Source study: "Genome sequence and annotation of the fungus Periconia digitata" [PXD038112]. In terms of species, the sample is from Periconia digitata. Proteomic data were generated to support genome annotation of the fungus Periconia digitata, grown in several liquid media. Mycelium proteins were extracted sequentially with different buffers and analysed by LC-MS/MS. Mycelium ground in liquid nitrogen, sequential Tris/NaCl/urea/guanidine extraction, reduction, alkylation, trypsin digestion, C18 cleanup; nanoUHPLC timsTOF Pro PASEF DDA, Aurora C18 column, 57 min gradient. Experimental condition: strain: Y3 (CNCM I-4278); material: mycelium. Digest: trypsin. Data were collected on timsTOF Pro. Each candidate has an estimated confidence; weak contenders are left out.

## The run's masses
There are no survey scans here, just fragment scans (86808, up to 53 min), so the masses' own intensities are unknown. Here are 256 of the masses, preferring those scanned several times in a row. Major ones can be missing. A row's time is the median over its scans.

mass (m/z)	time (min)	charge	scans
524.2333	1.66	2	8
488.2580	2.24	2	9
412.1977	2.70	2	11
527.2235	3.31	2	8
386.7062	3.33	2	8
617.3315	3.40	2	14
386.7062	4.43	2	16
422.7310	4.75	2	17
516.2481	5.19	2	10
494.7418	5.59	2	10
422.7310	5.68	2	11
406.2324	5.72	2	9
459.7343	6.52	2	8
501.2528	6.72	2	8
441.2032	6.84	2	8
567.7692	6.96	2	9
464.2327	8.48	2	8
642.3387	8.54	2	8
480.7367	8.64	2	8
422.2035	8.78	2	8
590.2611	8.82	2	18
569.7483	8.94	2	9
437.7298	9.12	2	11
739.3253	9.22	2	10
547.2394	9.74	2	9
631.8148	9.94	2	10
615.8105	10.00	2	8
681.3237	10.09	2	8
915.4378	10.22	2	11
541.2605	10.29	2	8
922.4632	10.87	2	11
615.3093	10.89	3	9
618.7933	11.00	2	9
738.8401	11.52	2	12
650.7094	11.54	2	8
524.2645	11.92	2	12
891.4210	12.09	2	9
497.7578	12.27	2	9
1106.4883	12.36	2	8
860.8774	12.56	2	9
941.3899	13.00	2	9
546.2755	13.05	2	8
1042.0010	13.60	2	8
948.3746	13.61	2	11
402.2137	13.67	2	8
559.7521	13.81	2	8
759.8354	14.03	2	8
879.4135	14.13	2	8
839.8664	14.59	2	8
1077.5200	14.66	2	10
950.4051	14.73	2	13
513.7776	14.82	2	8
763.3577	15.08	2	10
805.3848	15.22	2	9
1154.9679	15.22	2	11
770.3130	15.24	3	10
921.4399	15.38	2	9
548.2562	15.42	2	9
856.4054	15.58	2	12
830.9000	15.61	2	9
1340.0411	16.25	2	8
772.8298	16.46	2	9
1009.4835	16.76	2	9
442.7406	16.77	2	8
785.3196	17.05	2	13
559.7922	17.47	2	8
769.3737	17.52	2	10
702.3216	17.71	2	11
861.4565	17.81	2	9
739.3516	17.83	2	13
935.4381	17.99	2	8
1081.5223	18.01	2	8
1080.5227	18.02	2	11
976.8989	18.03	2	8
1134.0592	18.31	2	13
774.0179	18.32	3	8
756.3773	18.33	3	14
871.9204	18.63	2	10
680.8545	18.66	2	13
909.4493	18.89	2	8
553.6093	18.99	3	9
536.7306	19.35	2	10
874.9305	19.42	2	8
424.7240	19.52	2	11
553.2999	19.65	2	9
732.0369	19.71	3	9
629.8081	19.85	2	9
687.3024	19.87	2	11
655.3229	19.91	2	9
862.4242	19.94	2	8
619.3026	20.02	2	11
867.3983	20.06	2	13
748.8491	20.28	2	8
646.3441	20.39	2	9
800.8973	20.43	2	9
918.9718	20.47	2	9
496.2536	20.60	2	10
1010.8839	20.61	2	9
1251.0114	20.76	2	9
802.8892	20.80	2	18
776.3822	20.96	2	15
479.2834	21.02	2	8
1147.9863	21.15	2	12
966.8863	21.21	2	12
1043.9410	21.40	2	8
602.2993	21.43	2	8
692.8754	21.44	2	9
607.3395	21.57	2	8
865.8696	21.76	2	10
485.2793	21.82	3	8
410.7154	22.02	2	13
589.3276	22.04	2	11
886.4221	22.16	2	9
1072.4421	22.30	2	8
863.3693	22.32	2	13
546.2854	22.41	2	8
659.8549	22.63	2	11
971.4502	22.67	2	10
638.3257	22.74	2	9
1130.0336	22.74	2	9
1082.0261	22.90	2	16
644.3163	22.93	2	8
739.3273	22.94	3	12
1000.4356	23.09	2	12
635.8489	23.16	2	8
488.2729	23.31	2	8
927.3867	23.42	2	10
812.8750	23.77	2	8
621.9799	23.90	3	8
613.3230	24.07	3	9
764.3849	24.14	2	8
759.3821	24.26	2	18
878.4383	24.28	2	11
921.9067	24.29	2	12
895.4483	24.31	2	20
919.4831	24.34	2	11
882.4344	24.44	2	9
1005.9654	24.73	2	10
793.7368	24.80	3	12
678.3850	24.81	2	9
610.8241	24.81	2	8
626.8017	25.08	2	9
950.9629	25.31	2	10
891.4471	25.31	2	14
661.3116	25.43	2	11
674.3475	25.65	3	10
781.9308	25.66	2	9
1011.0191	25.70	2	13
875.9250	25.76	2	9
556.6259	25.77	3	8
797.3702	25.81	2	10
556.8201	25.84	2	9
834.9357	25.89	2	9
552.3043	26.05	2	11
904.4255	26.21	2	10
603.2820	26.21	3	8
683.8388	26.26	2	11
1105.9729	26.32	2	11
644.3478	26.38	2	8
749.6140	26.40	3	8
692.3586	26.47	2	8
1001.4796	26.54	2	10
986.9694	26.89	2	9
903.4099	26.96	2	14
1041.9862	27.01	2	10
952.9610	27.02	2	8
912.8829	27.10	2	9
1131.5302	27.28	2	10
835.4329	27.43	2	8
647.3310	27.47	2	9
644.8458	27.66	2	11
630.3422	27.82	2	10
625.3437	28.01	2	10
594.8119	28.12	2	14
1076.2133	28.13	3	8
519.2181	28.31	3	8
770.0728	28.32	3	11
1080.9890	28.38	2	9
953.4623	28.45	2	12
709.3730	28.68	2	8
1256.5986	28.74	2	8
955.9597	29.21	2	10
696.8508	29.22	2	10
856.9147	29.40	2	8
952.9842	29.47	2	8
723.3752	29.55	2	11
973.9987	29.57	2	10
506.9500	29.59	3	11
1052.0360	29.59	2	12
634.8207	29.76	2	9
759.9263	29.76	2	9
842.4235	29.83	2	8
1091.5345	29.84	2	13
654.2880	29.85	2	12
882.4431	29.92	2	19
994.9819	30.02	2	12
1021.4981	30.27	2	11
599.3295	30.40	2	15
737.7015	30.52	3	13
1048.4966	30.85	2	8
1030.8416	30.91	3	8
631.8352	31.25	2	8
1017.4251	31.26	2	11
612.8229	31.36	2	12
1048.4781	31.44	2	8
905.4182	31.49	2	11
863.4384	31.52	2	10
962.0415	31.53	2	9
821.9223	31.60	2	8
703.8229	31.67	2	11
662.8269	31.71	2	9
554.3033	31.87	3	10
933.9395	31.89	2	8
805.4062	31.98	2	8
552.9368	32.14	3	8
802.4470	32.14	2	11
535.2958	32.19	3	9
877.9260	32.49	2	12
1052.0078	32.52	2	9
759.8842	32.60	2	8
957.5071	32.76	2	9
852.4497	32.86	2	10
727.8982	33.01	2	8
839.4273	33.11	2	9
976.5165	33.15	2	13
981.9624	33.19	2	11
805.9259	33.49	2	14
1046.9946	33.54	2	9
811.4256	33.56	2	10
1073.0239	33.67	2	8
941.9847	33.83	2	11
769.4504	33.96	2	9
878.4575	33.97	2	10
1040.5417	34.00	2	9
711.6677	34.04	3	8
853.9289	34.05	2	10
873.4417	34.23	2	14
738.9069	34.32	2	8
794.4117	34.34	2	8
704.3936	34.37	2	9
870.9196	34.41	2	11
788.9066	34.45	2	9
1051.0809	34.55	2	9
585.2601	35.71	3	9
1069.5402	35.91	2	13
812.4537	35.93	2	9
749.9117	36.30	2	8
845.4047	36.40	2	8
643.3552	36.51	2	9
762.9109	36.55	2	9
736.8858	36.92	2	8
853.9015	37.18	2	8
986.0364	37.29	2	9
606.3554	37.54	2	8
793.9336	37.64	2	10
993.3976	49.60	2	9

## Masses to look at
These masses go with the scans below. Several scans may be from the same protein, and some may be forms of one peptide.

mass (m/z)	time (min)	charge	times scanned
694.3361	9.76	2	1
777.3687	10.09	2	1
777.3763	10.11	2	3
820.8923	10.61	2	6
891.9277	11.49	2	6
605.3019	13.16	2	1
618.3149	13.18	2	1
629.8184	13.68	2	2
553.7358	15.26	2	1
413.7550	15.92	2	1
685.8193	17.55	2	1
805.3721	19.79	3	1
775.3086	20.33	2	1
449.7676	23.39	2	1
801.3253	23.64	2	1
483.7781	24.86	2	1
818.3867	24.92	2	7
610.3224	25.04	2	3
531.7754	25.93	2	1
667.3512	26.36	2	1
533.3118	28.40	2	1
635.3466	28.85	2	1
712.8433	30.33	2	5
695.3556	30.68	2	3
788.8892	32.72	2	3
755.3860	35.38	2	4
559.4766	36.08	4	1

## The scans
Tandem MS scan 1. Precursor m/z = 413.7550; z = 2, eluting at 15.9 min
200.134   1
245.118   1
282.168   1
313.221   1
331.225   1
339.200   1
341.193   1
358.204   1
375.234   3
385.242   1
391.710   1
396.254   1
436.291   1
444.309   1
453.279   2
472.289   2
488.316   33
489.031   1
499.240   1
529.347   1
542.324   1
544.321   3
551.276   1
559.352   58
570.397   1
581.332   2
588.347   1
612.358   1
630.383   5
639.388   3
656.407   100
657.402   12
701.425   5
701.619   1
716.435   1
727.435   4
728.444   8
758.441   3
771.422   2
What each peak is:
245.118: y2-NH3
339.200: b4
358.204: y3-NH3
375.234: y3
385.242: int ALIS
488.316: y4
542.324: y5-NH3
559.352: y5
639.388: y6-NH3
656.407: y6
727.435: y7
Best candidate: VAPALISR
Match probability: 0.99
Alternative assignments: -
Protein: TATA-binding protein interacting (TIP20) domain-containing protein (PDIGIT_LOCUS14355, A0A9W4UUV6)

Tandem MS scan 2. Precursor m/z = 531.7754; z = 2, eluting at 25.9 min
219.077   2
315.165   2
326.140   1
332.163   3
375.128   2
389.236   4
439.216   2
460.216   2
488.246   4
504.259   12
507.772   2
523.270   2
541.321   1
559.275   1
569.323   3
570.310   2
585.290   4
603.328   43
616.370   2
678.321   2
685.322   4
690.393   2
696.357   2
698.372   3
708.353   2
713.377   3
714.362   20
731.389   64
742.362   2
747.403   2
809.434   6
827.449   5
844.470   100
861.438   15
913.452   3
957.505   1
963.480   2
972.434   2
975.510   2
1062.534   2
What each peak is:
219.077: b2
332.163: b3
389.236: y3
460.216: b4
504.259: y4
523.270: precursor-NH3++
559.275: b5
603.328: y5
713.377: y6-H2O
714.362: y6-NH3
731.389: y6
827.449: y7-NH3
844.470: y7
957.505: y8-H2O
975.510: y8
1062.534: precursor
Best candidate: SMLQVDLEK
Match probability: 0.99
Alternative assignments: -
Protein: TATA-binding protein interacting (TIP20) domain-containing protein (PDIGIT_LOCUS14355, A0A9W4UUV6)

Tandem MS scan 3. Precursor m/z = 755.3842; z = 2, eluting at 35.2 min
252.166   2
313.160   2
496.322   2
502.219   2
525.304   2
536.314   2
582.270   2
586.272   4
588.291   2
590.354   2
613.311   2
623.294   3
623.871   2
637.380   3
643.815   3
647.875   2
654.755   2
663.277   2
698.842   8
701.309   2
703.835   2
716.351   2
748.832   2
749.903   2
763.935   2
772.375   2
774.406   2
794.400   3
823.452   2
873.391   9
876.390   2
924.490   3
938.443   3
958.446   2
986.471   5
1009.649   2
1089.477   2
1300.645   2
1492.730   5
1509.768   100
What each peak is:
586.272: y4
637.380: b6
698.842: y12++
701.309: y5
873.391: y7
924.490: b9
986.471: y8
1509.768: precursor
Best candidate: LPAELITADYFEK
Match probability: 0.90
Alternative assignments: -
Protein: JmjC domain-containing histone demethylation protein 1 (PDIGIT_LOCUS8072, A0A9W4UHV8)

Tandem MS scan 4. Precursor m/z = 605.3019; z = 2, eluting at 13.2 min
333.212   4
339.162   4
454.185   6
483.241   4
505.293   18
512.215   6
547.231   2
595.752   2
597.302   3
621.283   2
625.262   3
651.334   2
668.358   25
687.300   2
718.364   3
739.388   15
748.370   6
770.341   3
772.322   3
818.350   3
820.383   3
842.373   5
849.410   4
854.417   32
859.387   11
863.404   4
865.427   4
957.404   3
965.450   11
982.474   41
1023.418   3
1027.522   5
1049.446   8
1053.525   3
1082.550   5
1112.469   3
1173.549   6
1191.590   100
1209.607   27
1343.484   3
What each peak is:
333.212: y3
339.162: b3-NH3
454.185: b4-NH3
505.293: y5
651.334: y6-NH3
668.358: y6
687.300: b6-H2O
739.388: y7
854.417: y8
859.387: b8-H2O
965.450: y9-NH3
982.474: y9
1209.607: precursor
Best candidate: QVQDAYTAVSK
Match probability: 0.99
Alternative assignments: -
Protein: TATA-binding protein interacting (TIP20) domain-containing protein (PDIGIT_LOCUS14355, A0A9W4UUV6)

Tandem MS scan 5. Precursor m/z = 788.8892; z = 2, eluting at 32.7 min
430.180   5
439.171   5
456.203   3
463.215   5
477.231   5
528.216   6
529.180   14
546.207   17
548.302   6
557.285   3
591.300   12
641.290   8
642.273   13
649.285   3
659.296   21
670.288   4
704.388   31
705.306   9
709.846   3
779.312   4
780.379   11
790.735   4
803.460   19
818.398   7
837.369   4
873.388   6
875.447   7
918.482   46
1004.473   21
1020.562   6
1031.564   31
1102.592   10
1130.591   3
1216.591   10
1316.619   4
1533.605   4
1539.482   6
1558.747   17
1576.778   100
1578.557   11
What each peak is:
529.180: b6-NH3
546.207: b6
591.300: y5
641.290: b7-H2O
642.273: b7-NH3
659.296: b7
704.388: y6
709.846: y13++
780.379: precursor-NH3++
803.460: y7
873.388: b9
918.482: y8
1031.564: y9
1102.592: y10
1216.591: b12
1576.778: precursor
Best candidate: GTDSNAIDVLTEVSR
Match probability: 0.99
Alternative assignments: -
Protein: TATA-binding protein interacting (TIP20) domain-containing protein (PDIGIT_LOCUS14355, A0A9W4UUV6)

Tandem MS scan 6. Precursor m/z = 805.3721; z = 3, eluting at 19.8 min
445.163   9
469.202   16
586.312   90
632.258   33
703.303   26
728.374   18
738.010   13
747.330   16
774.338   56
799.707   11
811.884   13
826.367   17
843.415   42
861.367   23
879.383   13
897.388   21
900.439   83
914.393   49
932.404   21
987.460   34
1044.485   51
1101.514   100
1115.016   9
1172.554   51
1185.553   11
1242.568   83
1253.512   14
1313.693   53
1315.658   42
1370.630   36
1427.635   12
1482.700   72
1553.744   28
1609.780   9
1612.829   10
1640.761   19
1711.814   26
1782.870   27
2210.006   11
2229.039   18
What each peak is:
469.202: b5
586.312: y6
632.258: b6
703.303: b7
774.338: b8
799.707: precursor-NH3+++
811.884: y20-H2O++
843.415: y9
861.367: b9
900.439: y10
914.393: b10-H2O
932.404: b10
987.460: y11
1044.485: y12
1101.514: y13
1115.016: y26++
1172.554: y14
1242.568: b14
1370.630: b16
1427.635: b17
1482.700: y18
1553.744: y19
1640.761: y20
1711.814: y21
1782.870: y22
2229.039: y26
Best candidate: ANPDAYAASAPAAAAGGSGDAAPAAAEK
Match probability: 0.99
Alternative assignments: -
Protein: 60S acidic ribosomal protein P0 (PDIGIT_LOCUS5201, A0A9W4XTE7)

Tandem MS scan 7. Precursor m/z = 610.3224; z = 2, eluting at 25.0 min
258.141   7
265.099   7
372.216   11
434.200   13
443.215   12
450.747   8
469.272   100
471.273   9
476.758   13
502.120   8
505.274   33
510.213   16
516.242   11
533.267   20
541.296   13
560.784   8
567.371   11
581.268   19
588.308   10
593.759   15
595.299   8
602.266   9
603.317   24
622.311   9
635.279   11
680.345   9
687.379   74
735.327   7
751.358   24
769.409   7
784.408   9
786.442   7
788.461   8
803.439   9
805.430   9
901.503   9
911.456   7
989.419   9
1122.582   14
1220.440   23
What each peak is:
258.141: y2-NH3
372.216: y3
434.200: b4
450.747: y8++
469.272: y4
505.274: a5
516.242: b5-NH3
533.267: b5
560.784: y10++
680.345: b6
687.379: y6
769.409: y7-NH3
786.442: y7
Best candidate: VGYNVFAPPQK
Match probability: 0.99
Alternative assignments: -
Protein: TATA-binding protein interacting (TIP20) domain-containing protein (PDIGIT_LOCUS14355, A0A9W4UUV6)

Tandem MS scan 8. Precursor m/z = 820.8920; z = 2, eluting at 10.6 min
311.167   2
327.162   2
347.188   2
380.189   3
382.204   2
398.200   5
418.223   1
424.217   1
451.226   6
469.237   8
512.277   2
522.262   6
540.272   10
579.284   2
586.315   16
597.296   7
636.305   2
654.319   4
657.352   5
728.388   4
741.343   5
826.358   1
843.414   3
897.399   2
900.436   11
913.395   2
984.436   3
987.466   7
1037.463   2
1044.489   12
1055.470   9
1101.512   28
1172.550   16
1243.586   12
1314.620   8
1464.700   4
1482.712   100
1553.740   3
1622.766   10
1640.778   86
Compared with scan 6, this peptide measures about 773.33 Da lighter. The peaks in common include scan 6's y9, y10, y11, y12, y13, y14, y18 and y19. Moved by the same mass: scan 6's b14 to 469.237 (b6 here), b16 to 597.296 (b8 here), b17 to 654.319 (b9 here).
What each peak is:
311.167: int APAA
327.162: b4
347.188: y3
380.189: b5-H2O
382.204: int PAAAA
398.200: b5
418.223: y4
451.226: b6-H2O
469.237: b6
512.277: a7
522.262: b7-H2O
540.272: b7
579.284: b8-H2O
586.315: y6
597.296: b8
636.305: b9-H2O
654.319: b9
657.352: y7
728.388: y8
741.343: b10
843.414: y9
900.436: y10
913.395: b12
984.436: b13
987.466: y11
1037.463: b14-H2O
1044.489: y12
1055.470: b14
1101.512: y13
1172.550: y14
1243.586: y15
1314.620: y16
1464.700: y18-H2O
1482.712: y18
1553.740: y19
1640.778: precursor
Best candidate: SAPAAAAGGSGDAAPAAAEK
Match probability: 0.99
Alternative assignments: -
Protein: 60S acidic ribosomal protein P0 (PDIGIT_LOCUS5201, A0A9W4XTE7)

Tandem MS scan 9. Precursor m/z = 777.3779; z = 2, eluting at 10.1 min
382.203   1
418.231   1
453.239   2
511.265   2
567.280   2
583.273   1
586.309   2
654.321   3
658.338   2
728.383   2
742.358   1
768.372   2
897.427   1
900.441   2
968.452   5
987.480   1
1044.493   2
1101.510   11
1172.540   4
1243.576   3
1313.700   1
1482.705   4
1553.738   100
Compared with scan 8, this peptide measures about 87.03 Da lighter. Shared peaks include that scan's y8, y10, y11, y12, y13, y14, y15 and y18. Shifted by that mass: scan 8's b6 to 382.203 (b5 here), b7 to 453.239 (b6 here), b9 to 567.280 (b8 here), b10 to 654.321 (b9 here), b14 to 968.452 (b13 here).
What each peak is:
382.203: b5
418.231: y4
453.239: b6
567.280: b8
586.309: y6
654.321: b9
728.383: y8
768.372: precursor-H2O++
900.441: y10
968.452: b13
987.480: y11
1044.493: y12
1101.510: y13
1172.540: y14
1243.576: y15
1482.705: y18
1553.738: precursor
Best candidate: APAAAAGGSGDAAPAAAEK
Match probability: 0.99
Alternative assignments: -
Protein: 60S acidic ribosomal protein P0 (PDIGIT_LOCUS5201, A0A9W4XTE7)

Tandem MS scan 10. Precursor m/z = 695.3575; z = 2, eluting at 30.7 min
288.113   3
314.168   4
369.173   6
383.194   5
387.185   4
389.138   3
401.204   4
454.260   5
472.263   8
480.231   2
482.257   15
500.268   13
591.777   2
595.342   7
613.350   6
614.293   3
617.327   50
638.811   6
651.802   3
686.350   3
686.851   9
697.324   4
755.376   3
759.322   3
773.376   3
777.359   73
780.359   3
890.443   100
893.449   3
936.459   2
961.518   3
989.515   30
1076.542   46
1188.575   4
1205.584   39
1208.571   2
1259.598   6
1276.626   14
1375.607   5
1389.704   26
What each peak is:
314.168: b3
383.194: b4-H2O
387.185: int AESV
401.204: b4
482.257: b5-H2O
500.268: b5
595.342: b6-H2O
613.350: b6
617.327: y5
638.811: y11++
686.350: precursor-H2O++
686.851: precursor-NH3++
755.376: b7-H2O
773.376: b7
777.359: y6
890.443: y7
989.515: y8
1076.542: y9
1188.575: y10-NH3
1205.584: y10
1259.598: y11-NH3
1276.626: y11
1389.704: precursor
Best candidate: IAESVLC(+57.02)PMLEK
Match probability: 0.99
Alternative assignments: -
Protein: TATA-binding protein interacting (TIP20) domain-containing protein (PDIGIT_LOCUS14355, A0A9W4UUV6)

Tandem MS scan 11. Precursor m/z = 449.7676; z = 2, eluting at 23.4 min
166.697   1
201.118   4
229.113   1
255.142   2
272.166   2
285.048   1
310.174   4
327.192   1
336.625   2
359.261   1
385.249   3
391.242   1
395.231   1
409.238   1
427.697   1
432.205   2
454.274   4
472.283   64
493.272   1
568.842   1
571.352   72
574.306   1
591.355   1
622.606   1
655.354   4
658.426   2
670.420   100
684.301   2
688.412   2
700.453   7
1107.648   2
What each peak is:
255.142: y2-NH3
310.174: b3-H2O
385.249: y3
409.238: b4-H2O
454.274: y4-H2O
472.283: y4
571.352: y5
670.420: y6
Best candidate: EVVVSLPR
Match probability: 0.99
Alternative assignments: -
Protein: TATA-binding protein interacting (TIP20) domain-containing protein (PDIGIT_LOCUS14355, A0A9W4UUV6)

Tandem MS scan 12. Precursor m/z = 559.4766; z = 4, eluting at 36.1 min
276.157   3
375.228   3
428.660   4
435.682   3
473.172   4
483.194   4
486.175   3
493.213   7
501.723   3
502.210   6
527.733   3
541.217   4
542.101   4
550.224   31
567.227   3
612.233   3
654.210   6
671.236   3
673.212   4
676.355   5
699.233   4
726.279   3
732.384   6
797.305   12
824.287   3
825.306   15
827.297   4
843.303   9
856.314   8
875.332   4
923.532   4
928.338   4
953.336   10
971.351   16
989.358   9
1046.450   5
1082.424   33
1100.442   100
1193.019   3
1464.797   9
What each peak is: no assignments
Best candidate: no confident match

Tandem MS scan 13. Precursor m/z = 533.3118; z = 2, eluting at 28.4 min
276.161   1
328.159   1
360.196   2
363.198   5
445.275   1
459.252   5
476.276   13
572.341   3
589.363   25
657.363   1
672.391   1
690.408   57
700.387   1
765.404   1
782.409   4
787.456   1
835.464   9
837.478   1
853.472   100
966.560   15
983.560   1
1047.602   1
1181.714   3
What each peak is:
276.161: y2
363.198: y3
459.252: b4-H2O
476.276: y4
572.341: b5-H2O
589.363: y5
672.391: y6-H2O
690.408: y6
835.464: y7-H2O
853.472: y7
966.560: y8
Best candidate: VLYTLISTR
Match probability: 0.99
Alternative assignments: -
Protein: TATA-binding protein interacting (TIP20) domain-containing protein (PDIGIT_LOCUS14355, A0A9W4UUV6)

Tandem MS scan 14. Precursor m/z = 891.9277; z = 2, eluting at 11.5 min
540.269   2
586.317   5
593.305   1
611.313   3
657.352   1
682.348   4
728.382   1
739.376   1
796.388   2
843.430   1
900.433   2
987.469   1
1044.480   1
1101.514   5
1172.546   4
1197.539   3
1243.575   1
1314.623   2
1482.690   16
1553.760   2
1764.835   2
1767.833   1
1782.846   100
Against scan 8, this peptide measures about 142.07 Da heavier. Shared peaks include scan 8's y11, y12, y13, y14, y15, y16, y18 and y19. Shifted by that mass: that scan's b5 to 540.269 (b7 here), b6 to 611.313 (b8 here), b7 to 682.348 (b9 here), b8 to 739.376 (b10 here), b9 to 796.388 (b11 here).
What each peak is:
540.269: b7
586.317: y6
593.305: b8-H2O
611.313: b8
657.352: y7
682.348: b9
728.382: y8
739.376: b10
796.388: b11
843.430: y9
900.433: y10
987.469: y11
1044.480: y12
1101.514: y13
1172.546: y14
1197.539: b16
1243.575: y15
1314.623: y16
1482.690: y18
1553.760: y19
1782.846: precursor
Best candidate: AASAPAAAAGGSGDAAPAAAEK
Match probability: 0.99
Alternative assignments: -
Protein: 60S acidic ribosomal protein P0 (PDIGIT_LOCUS5201, A0A9W4XTE7)

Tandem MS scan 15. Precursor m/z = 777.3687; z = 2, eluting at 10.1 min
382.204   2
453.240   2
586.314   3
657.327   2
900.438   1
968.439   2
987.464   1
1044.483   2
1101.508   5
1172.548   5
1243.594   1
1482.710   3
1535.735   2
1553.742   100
The same precursor as scan 9 and at about the same time. Recurring here: that scan's y6, y10, y11, y12, y13, y14, y15 and y18.
What each peak is:
382.204: b5
453.240: b6
586.314: y6
900.438: y10
968.439: b13
987.464: y11
1044.483: y12
1101.508: y13
1172.548: y14
1243.594: y15
1482.710: y18
1553.742: precursor
Best candidate: APAAAAGGSGDAAPAAAEK
Match probability: 0.90
Alternative assignments: -
Protein: 60S acidic ribosomal protein P0 (PDIGIT_LOCUS5201, A0A9W4XTE7)

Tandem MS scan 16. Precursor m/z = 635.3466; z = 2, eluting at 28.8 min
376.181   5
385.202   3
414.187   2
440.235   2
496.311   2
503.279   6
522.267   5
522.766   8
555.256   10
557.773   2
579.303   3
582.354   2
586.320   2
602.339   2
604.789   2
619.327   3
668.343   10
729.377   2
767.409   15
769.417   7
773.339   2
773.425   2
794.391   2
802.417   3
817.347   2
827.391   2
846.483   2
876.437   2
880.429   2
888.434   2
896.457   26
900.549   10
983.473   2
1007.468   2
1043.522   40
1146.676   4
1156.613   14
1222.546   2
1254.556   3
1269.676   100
What each peak is:
503.279: b4
522.267: y8++
555.256: y4
668.343: y5
767.409: y6
896.457: y7
1043.522: y8
1156.613: y9
Best candidate: IIFEVLEHNR
Match probability: 0.99
Alternative assignments: -
Protein: TATA-binding protein interacting (TIP20) domain-containing protein (PDIGIT_LOCUS14355, A0A9W4UUV6)

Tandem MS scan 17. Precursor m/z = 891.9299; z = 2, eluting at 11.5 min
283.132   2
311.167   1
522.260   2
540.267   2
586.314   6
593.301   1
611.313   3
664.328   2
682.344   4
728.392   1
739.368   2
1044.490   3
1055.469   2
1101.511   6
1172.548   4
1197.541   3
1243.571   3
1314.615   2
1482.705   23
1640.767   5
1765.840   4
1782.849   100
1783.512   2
Same precursor as scan 14 and at about the same time. Shared peaks include scan 14's y6, y8, y12, y13, y14, y15, y16 and y18.
What each peak is:
311.167: int APAA
522.260: b7-H2O
540.267: b7
586.314: y6
593.301: b8-H2O
611.313: b8
664.328: b9-H2O
682.344: b9
728.392: y8
739.368: b10
1044.490: y12
1055.469: b14
1101.511: y13
1172.548: y14
1197.541: b16
1243.571: y15
1314.615: y16
1482.705: y18
1640.767: y20
1782.849: precursor
Best candidate: AASAPAAAAGGSGDAAPAAAEK
Match probability: 0.90
Alternative assignments: -
Protein: 60S acidic ribosomal protein P0 (PDIGIT_LOCUS5201, A0A9W4XTE7)

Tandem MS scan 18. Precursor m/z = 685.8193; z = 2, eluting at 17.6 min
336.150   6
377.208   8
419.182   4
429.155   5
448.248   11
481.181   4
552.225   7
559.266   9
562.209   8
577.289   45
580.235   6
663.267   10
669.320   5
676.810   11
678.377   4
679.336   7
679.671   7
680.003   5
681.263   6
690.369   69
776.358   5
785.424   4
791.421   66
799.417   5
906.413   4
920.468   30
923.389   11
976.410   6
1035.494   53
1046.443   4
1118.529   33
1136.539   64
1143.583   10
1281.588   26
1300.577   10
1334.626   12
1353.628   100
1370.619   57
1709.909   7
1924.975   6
What each peak is:
336.150: b3
377.208: y3
448.248: y4
552.225: a5
562.209: b5-H2O
577.289: y5
580.235: b5
663.267: b6-H2O
676.810: precursor-H2O++
681.263: b6
690.369: y6
776.358: b7-H2O
791.421: y7
920.468: y8
923.389: b8
976.410: b9-H2O
1035.494: y9
1118.529: y10-H2O
1136.539: y10
1281.588: y11-H2O
Best candidate: AYTDETLEATTR
Match probability: 0.99
Alternative assignments: -
Protein: TATA-binding protein interacting (TIP20) domain-containing protein (PDIGIT_LOCUS14355, A0A9W4UUV6)

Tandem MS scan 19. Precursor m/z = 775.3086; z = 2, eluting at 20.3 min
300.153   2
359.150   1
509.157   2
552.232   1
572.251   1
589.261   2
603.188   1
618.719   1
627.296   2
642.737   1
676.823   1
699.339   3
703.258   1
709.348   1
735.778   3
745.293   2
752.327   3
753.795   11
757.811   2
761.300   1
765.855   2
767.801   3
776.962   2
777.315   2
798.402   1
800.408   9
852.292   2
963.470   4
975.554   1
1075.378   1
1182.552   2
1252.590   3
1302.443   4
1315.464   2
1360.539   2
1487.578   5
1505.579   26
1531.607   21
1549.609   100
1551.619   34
What each peak is: no assignments
Best candidate: no reliable match

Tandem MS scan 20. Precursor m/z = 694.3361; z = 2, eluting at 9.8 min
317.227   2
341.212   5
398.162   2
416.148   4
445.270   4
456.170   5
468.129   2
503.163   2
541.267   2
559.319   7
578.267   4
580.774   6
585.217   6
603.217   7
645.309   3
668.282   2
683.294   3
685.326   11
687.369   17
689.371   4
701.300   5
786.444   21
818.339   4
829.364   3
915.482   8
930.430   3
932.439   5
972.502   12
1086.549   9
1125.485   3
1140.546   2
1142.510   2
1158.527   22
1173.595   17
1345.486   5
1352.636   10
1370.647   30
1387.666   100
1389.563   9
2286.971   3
What each peak is:
398.162: b4-H2O
445.270: y4
456.170: b5-NH3
559.319: y5
585.217: b6-NH3
683.294: b7-H2O
685.326: precursor-H2O++
687.369: y6
701.300: b7
786.444: y7
829.364: b8
915.482: y8
972.502: y9
1086.549: y10
1125.485: b11-NH3
1142.510: b11
1173.595: y11
1387.666: precursor
Best candidate: VDSNGEVQNQAVK
Match probability: 0.99
Alternative assignments: -
Protein: TATA-binding protein interacting (TIP20) domain-containing protein (PDIGIT_LOCUS14355, A0A9W4UUV6)

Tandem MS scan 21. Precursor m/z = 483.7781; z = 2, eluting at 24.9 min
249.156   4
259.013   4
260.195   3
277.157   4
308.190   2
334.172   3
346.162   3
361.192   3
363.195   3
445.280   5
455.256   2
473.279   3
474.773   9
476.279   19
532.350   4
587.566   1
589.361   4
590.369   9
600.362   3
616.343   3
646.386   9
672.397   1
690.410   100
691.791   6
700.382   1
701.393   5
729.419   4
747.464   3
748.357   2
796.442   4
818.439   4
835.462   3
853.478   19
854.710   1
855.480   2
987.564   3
Relative to scan 13, this peptide measures about 99.07 Da lighter. Shared peaks include that scan's y3, y4, y5, y6 and y7.
What each peak is:
249.156: a2
277.157: b2
363.195: y3
473.279: b4-H2O
474.773: precursor-H2O++
476.279: y4
589.361: y5
672.397: y6-H2O
690.410: y6
835.462: y7-H2O
853.478: y7
Best candidate: LYTLISTR
Match probability: 0.99
Alternative assignments: -
Protein: TATA-binding protein interacting (TIP20) domain-containing protein (PDIGIT_LOCUS14355, A0A9W4UUV6)

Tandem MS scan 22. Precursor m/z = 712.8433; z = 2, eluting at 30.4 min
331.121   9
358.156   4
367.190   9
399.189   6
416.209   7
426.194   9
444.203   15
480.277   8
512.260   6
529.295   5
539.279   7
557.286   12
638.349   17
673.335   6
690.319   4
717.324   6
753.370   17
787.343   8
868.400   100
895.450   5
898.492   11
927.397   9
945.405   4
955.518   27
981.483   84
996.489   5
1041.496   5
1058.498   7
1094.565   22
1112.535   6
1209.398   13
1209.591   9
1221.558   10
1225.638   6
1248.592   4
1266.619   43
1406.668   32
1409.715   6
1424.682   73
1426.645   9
What each peak is:
331.121: b4
367.190: y3
416.209: a5
426.194: b5-H2O
444.203: b5
480.277: y4
529.295: a6
539.279: b6-H2O
557.286: b6
638.349: y6
753.370: y7
787.343: b8
868.400: y8
927.397: b10-H2O
945.405: b10
981.483: y9
1058.498: b11
1094.565: y10
1209.591: y11
1221.558: b12
1248.592: y12-H2O
1266.619: y12
1424.682: precursor
Best candidate: SAGDLLDDGTLYGK
Match probability: 0.99
Alternative assignments: -
Protein: TATA-binding protein interacting (TIP20) domain-containing protein (PDIGIT_LOCUS14355, A0A9W4UUV6)

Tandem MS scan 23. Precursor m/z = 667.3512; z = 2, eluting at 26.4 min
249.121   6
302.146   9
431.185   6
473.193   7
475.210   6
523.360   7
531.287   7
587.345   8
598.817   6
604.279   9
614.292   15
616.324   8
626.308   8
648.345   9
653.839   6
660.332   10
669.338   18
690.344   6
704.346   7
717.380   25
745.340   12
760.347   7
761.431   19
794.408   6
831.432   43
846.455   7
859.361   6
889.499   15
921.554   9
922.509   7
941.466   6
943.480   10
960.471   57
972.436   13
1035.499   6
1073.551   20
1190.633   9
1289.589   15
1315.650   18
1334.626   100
What each peak is:
717.380: y6
831.432: y7
960.471: y8
1073.551: y9
Best candidate: FILENQETIAR
Match probability: 0.90
Alternative assignments: -
Protein: aldehyde dehydrogenase (NAD(+)) (PDIGIT_LOCUS12785, A0A9W4XYF9)

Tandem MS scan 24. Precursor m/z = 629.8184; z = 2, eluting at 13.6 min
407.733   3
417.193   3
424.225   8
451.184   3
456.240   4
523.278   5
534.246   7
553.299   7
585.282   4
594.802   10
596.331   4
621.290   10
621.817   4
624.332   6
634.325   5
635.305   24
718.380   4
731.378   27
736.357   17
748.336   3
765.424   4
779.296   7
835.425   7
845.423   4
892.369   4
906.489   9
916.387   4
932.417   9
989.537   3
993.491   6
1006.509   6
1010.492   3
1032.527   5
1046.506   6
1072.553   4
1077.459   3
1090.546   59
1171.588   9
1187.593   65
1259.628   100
What each peak is:
456.240: int PSAVT
523.278: b6
596.331: a7
624.332: b7
635.305: y6
736.357: y7
835.425: y8
993.491: y10
1006.509: b11
1090.546: y11
1187.593: y12
Best candidate: APPSAVTPSPTPH
Match probability: 0.99
Alternative assignments: -
Protein: TATA-binding protein interacting (TIP20) domain-containing protein (PDIGIT_LOCUS14355, A0A9W4UUV6)

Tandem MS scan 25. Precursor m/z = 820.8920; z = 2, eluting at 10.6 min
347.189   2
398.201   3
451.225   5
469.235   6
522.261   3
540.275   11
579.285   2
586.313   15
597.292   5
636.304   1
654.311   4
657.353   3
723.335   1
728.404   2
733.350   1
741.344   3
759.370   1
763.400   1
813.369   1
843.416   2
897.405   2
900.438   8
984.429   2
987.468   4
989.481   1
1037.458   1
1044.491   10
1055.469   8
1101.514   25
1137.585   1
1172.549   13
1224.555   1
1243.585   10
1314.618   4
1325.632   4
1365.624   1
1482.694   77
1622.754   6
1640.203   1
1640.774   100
Same precursor as scan 8 and at about the same time. Shared peaks include that scan's y10, y11, y12, y13, y14, y15, y16 and y18.
What each peak is:
347.189: y3
398.201: b5
451.225: b6-H2O
469.235: b6
522.261: b7-H2O
540.275: b7
579.285: b8-H2O
586.313: y6
597.292: b8
636.304: b9-H2O
654.311: b9
657.353: y7
723.335: b10-H2O
733.350: y18-NH3++
741.344: b10
843.416: y9
900.438: y10
984.429: b13
987.468: y11
1037.458: b14-H2O
1044.491: y12
1055.469: b14
1101.514: y13
1172.549: y14
1243.585: y15
1314.618: y16
1365.624: b18
1482.694: y18
1640.774: precursor
Best candidate: SAPAAAAGGSGDAAPAAAEK
Match probability: 0.99
Alternative assignments: -
Protein: 60S acidic ribosomal protein P0 (PDIGIT_LOCUS5201, A0A9W4XTE7)

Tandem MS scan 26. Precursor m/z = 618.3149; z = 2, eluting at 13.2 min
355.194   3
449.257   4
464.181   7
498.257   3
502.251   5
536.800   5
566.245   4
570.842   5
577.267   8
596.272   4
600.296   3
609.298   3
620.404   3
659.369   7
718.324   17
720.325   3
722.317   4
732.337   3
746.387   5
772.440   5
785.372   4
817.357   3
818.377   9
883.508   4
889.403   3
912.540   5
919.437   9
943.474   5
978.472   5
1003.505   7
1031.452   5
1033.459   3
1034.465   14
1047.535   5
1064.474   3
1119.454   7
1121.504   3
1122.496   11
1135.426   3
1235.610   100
What each peak is:
464.181: b4
577.267: b5
659.369: y7
772.440: y8
818.377: b8
889.403: b9
Best candidate: (-17.03)-QHSQIGSPAISK
Match probability: 0.90
Alternative assignments: -
Protein: Uncharacterized protein (PDIGIT_LOCUS11549, A0A9W4XUS0)

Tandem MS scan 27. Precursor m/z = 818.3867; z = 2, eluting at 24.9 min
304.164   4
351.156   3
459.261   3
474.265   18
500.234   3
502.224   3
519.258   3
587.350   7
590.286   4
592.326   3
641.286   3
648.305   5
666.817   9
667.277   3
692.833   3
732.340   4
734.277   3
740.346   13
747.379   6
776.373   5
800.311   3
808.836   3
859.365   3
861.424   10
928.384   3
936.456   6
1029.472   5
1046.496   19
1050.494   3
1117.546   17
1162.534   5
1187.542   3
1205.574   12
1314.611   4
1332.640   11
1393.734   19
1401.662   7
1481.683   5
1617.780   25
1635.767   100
What each peak is:
304.164: b3
474.265: y4
502.224: b5-NH3
519.258: b5
587.350: y5
590.286: b6
666.817: y12++
740.346: y13++
747.379: y6
861.424: y7
1029.472: y9-NH3
1046.496: y9
1117.546: y10
1162.534: b11
1187.542: y11-NH3
1314.611: b13-H2O
1332.640: b13
Best candidate: GVFQSAGQNC(+57.02)IGIER
Match probability: 0.99
Alternative assignments: -
Protein: aldehyde dehydrogenase (NAD(+)) (PDIGIT_LOCUS12785, A0A9W4XYF9)

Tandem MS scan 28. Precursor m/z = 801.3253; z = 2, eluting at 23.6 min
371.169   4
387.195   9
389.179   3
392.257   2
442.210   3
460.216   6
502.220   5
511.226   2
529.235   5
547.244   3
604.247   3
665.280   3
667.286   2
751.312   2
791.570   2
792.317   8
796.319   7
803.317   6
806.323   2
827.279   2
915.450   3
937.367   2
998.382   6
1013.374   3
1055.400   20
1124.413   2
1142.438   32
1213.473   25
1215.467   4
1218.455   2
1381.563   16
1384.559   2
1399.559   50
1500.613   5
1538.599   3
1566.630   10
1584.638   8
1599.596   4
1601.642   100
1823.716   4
What each peak is:
371.169: b3-H2O
387.195: y3
389.179: b3
442.210: b4-H2O
460.216: b4
502.220: y4
529.235: b5-H2O
547.244: b5
665.280: y5
792.317: precursor-H2O++
796.319: y6
806.323: b8
937.367: b9
998.382: y8
1055.400: y9
1124.413: y10-H2O
1142.438: y10
1213.473: y11
1215.467: b11
1381.563: y12-H2O
1399.559: y12
1500.613: y13
1601.642: precursor
Best candidate: TTWASGSDMYDPDR
Match probability: 0.99
Alternative assignments: -
Protein: Uncharacterized protein (PDIGIT_LOCUS11549, A0A9W4XUS0)

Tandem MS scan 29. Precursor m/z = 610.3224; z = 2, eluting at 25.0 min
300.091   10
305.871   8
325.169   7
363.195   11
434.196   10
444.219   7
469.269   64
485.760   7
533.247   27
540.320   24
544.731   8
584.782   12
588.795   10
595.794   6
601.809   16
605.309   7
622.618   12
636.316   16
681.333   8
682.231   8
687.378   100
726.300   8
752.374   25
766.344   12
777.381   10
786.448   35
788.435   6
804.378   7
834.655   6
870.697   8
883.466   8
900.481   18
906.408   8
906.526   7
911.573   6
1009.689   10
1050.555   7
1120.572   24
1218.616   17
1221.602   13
The same precursor as scan 7 and at about the same time. Shared peaks include scan 7's b4, y4, y6 and y7.
What each peak is:
434.196: b4
469.269: y4
540.320: y5
601.809: precursor-NH3++
687.378: y6
786.448: y7
883.466: y8-NH3
900.481: y8
1120.572: y10
Best candidate: VGYNVFAPPQK
Match probability: 0.99
Alternative assignments: -
Protein: TATA-binding protein interacting (TIP20) domain-containing protein (PDIGIT_LOCUS14355, A0A9W4UUV6)

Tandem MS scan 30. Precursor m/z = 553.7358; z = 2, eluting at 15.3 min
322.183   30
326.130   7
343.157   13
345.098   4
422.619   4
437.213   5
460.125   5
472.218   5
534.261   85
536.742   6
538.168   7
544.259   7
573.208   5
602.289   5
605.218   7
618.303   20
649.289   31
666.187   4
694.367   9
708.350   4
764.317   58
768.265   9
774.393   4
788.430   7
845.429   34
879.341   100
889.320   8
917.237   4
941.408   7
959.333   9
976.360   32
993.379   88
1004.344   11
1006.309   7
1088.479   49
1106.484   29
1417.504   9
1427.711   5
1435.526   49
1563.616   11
What each peak is:
322.183: y2
326.130: b3-NH3
343.157: b3
345.098: int NDD
437.213: y3
460.125: int NDDD
534.261: y4
573.208: b5
649.289: y5
764.317: y6
768.265: b7-NH3
879.341: y7
976.360: y8-NH3
993.379: y8
Best candidate: LNDDDPDFR
Match probability: 0.99
Alternative assignments: -
Protein: TATA-binding protein interacting (TIP20) domain-containing protein (PDIGIT_LOCUS14355, A0A9W4UUV6)

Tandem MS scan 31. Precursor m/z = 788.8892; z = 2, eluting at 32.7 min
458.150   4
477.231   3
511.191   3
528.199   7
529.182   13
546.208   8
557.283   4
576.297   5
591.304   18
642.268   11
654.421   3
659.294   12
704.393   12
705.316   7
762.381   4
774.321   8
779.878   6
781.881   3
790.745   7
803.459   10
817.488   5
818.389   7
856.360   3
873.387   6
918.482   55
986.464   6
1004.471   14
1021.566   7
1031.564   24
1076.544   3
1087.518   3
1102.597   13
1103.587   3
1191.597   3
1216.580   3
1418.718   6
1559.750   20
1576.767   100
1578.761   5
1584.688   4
Same precursor as scan 5 and at about the same time. Shared peaks include scan 5's b9, b12, y5, y6, y7, y8, y9 and y10.
What each peak is:
458.150: b5-NH3
528.199: b6-H2O
529.182: b6-NH3
546.208: b6
591.304: y5
642.268: b7-NH3
659.294: b7
704.393: y6
774.321: b8
779.878: precursor-H2O++
803.459: y7
856.360: b9-NH3
873.387: b9
918.482: y8
986.464: b10
1031.564: y9
1087.518: b11
1102.597: y10
1216.580: b12
1418.718: y13
1576.767: precursor
Best candidate: GTDSNAIDVLTEVSR
Match probability: 0.99
Alternative assignments: -
Protein: TATA-binding protein interacting (TIP20) domain-containing protein (PDIGIT_LOCUS14355, A0A9W4UUV6)

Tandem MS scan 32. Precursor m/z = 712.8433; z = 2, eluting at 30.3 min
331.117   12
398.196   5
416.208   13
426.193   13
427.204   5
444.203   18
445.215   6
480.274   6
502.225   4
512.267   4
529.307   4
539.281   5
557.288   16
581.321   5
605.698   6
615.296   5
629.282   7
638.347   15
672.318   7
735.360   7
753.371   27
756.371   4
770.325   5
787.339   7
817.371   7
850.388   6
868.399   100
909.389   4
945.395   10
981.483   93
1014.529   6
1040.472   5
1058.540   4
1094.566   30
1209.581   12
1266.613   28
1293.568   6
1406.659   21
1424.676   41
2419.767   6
Same precursor as scan 22 and at about the same time. Shared peaks include scan 22's y4, y6, y7, y8, y9, y10, y11 and y12.
What each peak is:
331.117: b4
416.208: a5
426.193: b5-H2O
444.203: b5
480.274: y4
539.281: b6-H2O
557.288: b6
581.321: y5
638.347: y6
672.318: b7
735.360: y7-H2O
753.371: y7
787.339: b8
850.388: y8-H2O
868.399: y8
945.395: b10
981.483: y9
1040.472: b11-H2O
1094.566: y10
1209.581: y11
1266.613: y12
1424.676: precursor
Best candidate: SAGDLLDDGTLYGK
Match probability: 0.99
Alternative assignments: -
Protein: TATA-binding protein interacting (TIP20) domain-containing protein (PDIGIT_LOCUS14355, A0A9W4UUV6)

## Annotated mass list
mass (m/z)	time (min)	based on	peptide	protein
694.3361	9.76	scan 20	VDSNGEVQNQAVK	TATA-binding protein interacting (TIP20) domain-containing protein (A0A9W4UUV6)
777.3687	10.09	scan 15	APAAAAGGSGDAAPAAAEK	60S acidic ribosomal protein P0 (A0A9W4XTE7)
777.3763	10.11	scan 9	APAAAAGGSGDAAPAAAEK	60S acidic ribosomal protein P0 (A0A9W4XTE7)
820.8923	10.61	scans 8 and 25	SAPAAAAGGSGDAAPAAAEK	60S acidic ribosomal protein P0 (A0A9W4XTE7)
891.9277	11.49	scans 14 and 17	AASAPAAAAGGSGDAAPAAAEK	60S acidic ribosomal protein P0 (A0A9W4XTE7)
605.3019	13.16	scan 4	QVQDAYTAVSK	TATA-binding protein interacting (TIP20) domain-containing protein (A0A9W4UUV6)
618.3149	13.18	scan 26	(-17.03)-QHSQIGSPAISK	Uncharacterized protein (A0A9W4XUS0)
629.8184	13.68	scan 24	APPSAVTPSPTPH	TATA-binding protein interacting (TIP20) domain-containing protein (A0A9W4UUV6)
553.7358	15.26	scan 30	LNDDDPDFR	TATA-binding protein interacting (TIP20) domain-containing protein (A0A9W4UUV6)
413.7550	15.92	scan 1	VAPALISR	TATA-binding protein interacting (TIP20) domain-containing protein (A0A9W4UUV6)
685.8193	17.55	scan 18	AYTDETLEATTR	TATA-binding protein interacting (TIP20) domain-containing protein (A0A9W4UUV6)
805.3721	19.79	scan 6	ANPDAYAASAPAAAAGGSGDAAPAAAEK	60S acidic ribosomal protein P0 (A0A9W4XTE7)
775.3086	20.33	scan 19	unassigned	-
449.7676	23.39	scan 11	EVVVSLPR	TATA-binding protein interacting (TIP20) domain-containing protein (A0A9W4UUV6)
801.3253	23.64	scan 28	TTWASGSDMYDPDR	Uncharacterized protein (A0A9W4XUS0)
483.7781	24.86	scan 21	LYTLISTR	TATA-binding protein interacting (TIP20) domain-containing protein (A0A9W4UUV6)
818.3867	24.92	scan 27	GVFQSAGQNC(+57.02)IGIER	aldehyde dehydrogenase (NAD(+)) (A0A9W4XYF9)
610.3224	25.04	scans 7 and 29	VGYNVFAPPQK	TATA-binding protein interacting (TIP20) domain-containing protein (A0A9W4UUV6)
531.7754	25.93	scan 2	SMLQVDLEK	TATA-binding protein interacting (TIP20) domain-containing protein (A0A9W4UUV6)
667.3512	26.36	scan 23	FILENQETIAR	aldehyde dehydrogenase (NAD(+)) (A0A9W4XYF9)
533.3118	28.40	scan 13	VLYTLISTR	TATA-binding protein interacting (TIP20) domain-containing protein (A0A9W4UUV6)
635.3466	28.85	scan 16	IIFEVLEHNR	TATA-binding protein interacting (TIP20) domain-containing protein (A0A9W4UUV6)
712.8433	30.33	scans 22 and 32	SAGDLLDDGTLYGK	TATA-binding protein interacting (TIP20) domain-containing protein (A0A9W4UUV6)
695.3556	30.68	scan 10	IAESVLC(+57.02)PMLEK	TATA-binding protein interacting (TIP20) domain-containing protein (A0A9W4UUV6)
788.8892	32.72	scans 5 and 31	GTDSNAIDVLTEVSR	TATA-binding protein interacting (TIP20) domain-containing protein (A0A9W4UUV6)
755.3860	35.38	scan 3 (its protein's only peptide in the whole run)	LPAELITADYFEK	JmjC domain-containing histone demethylation protein 1 (A0A9W4UHV8) (rests on one peptide)
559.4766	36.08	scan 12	unassigned	-

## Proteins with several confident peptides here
- Scans 1, 2, 4, 5, 7, 10, 11, 13, 16, 18, 20, 21, 22, 24, 29, 30, 31 and 32: 15 peptides of TATA-binding protein interacting (TIP20) domain-containing protein (PDIGIT_LOCUS14355, A0A9W4UUV6). These scans cover residues 2-14, 23-31, 69-81, 90-101, 122-129, 139-149, 156-166, 174-197, 214-223, 348-359 and 414-444 of its 1342 residues.
- Scans 6, 8, 9, 14, 15, 17 and 25: 4 peptides of 60S acidic ribosomal protein P0 (PDIGIT_LOCUS5201, A0A9W4XTE7). These scans cover residues 268-295 of its 313 residues.
- Scans 23 and 27: 2 peptides of aldehyde dehydrogenase (NAD(+)) (PDIGIT_LOCUS12785, A0A9W4XYF9). These scans cover residues 125-135 and 333-347 of its 609 residues.
- Scans 26 and 28: 2 peptides of Uncharacterized protein (PDIGIT_LOCUS11549, A0A9W4XUS0). These scans cover residues 126-139 and 174-185 of its 244 residues.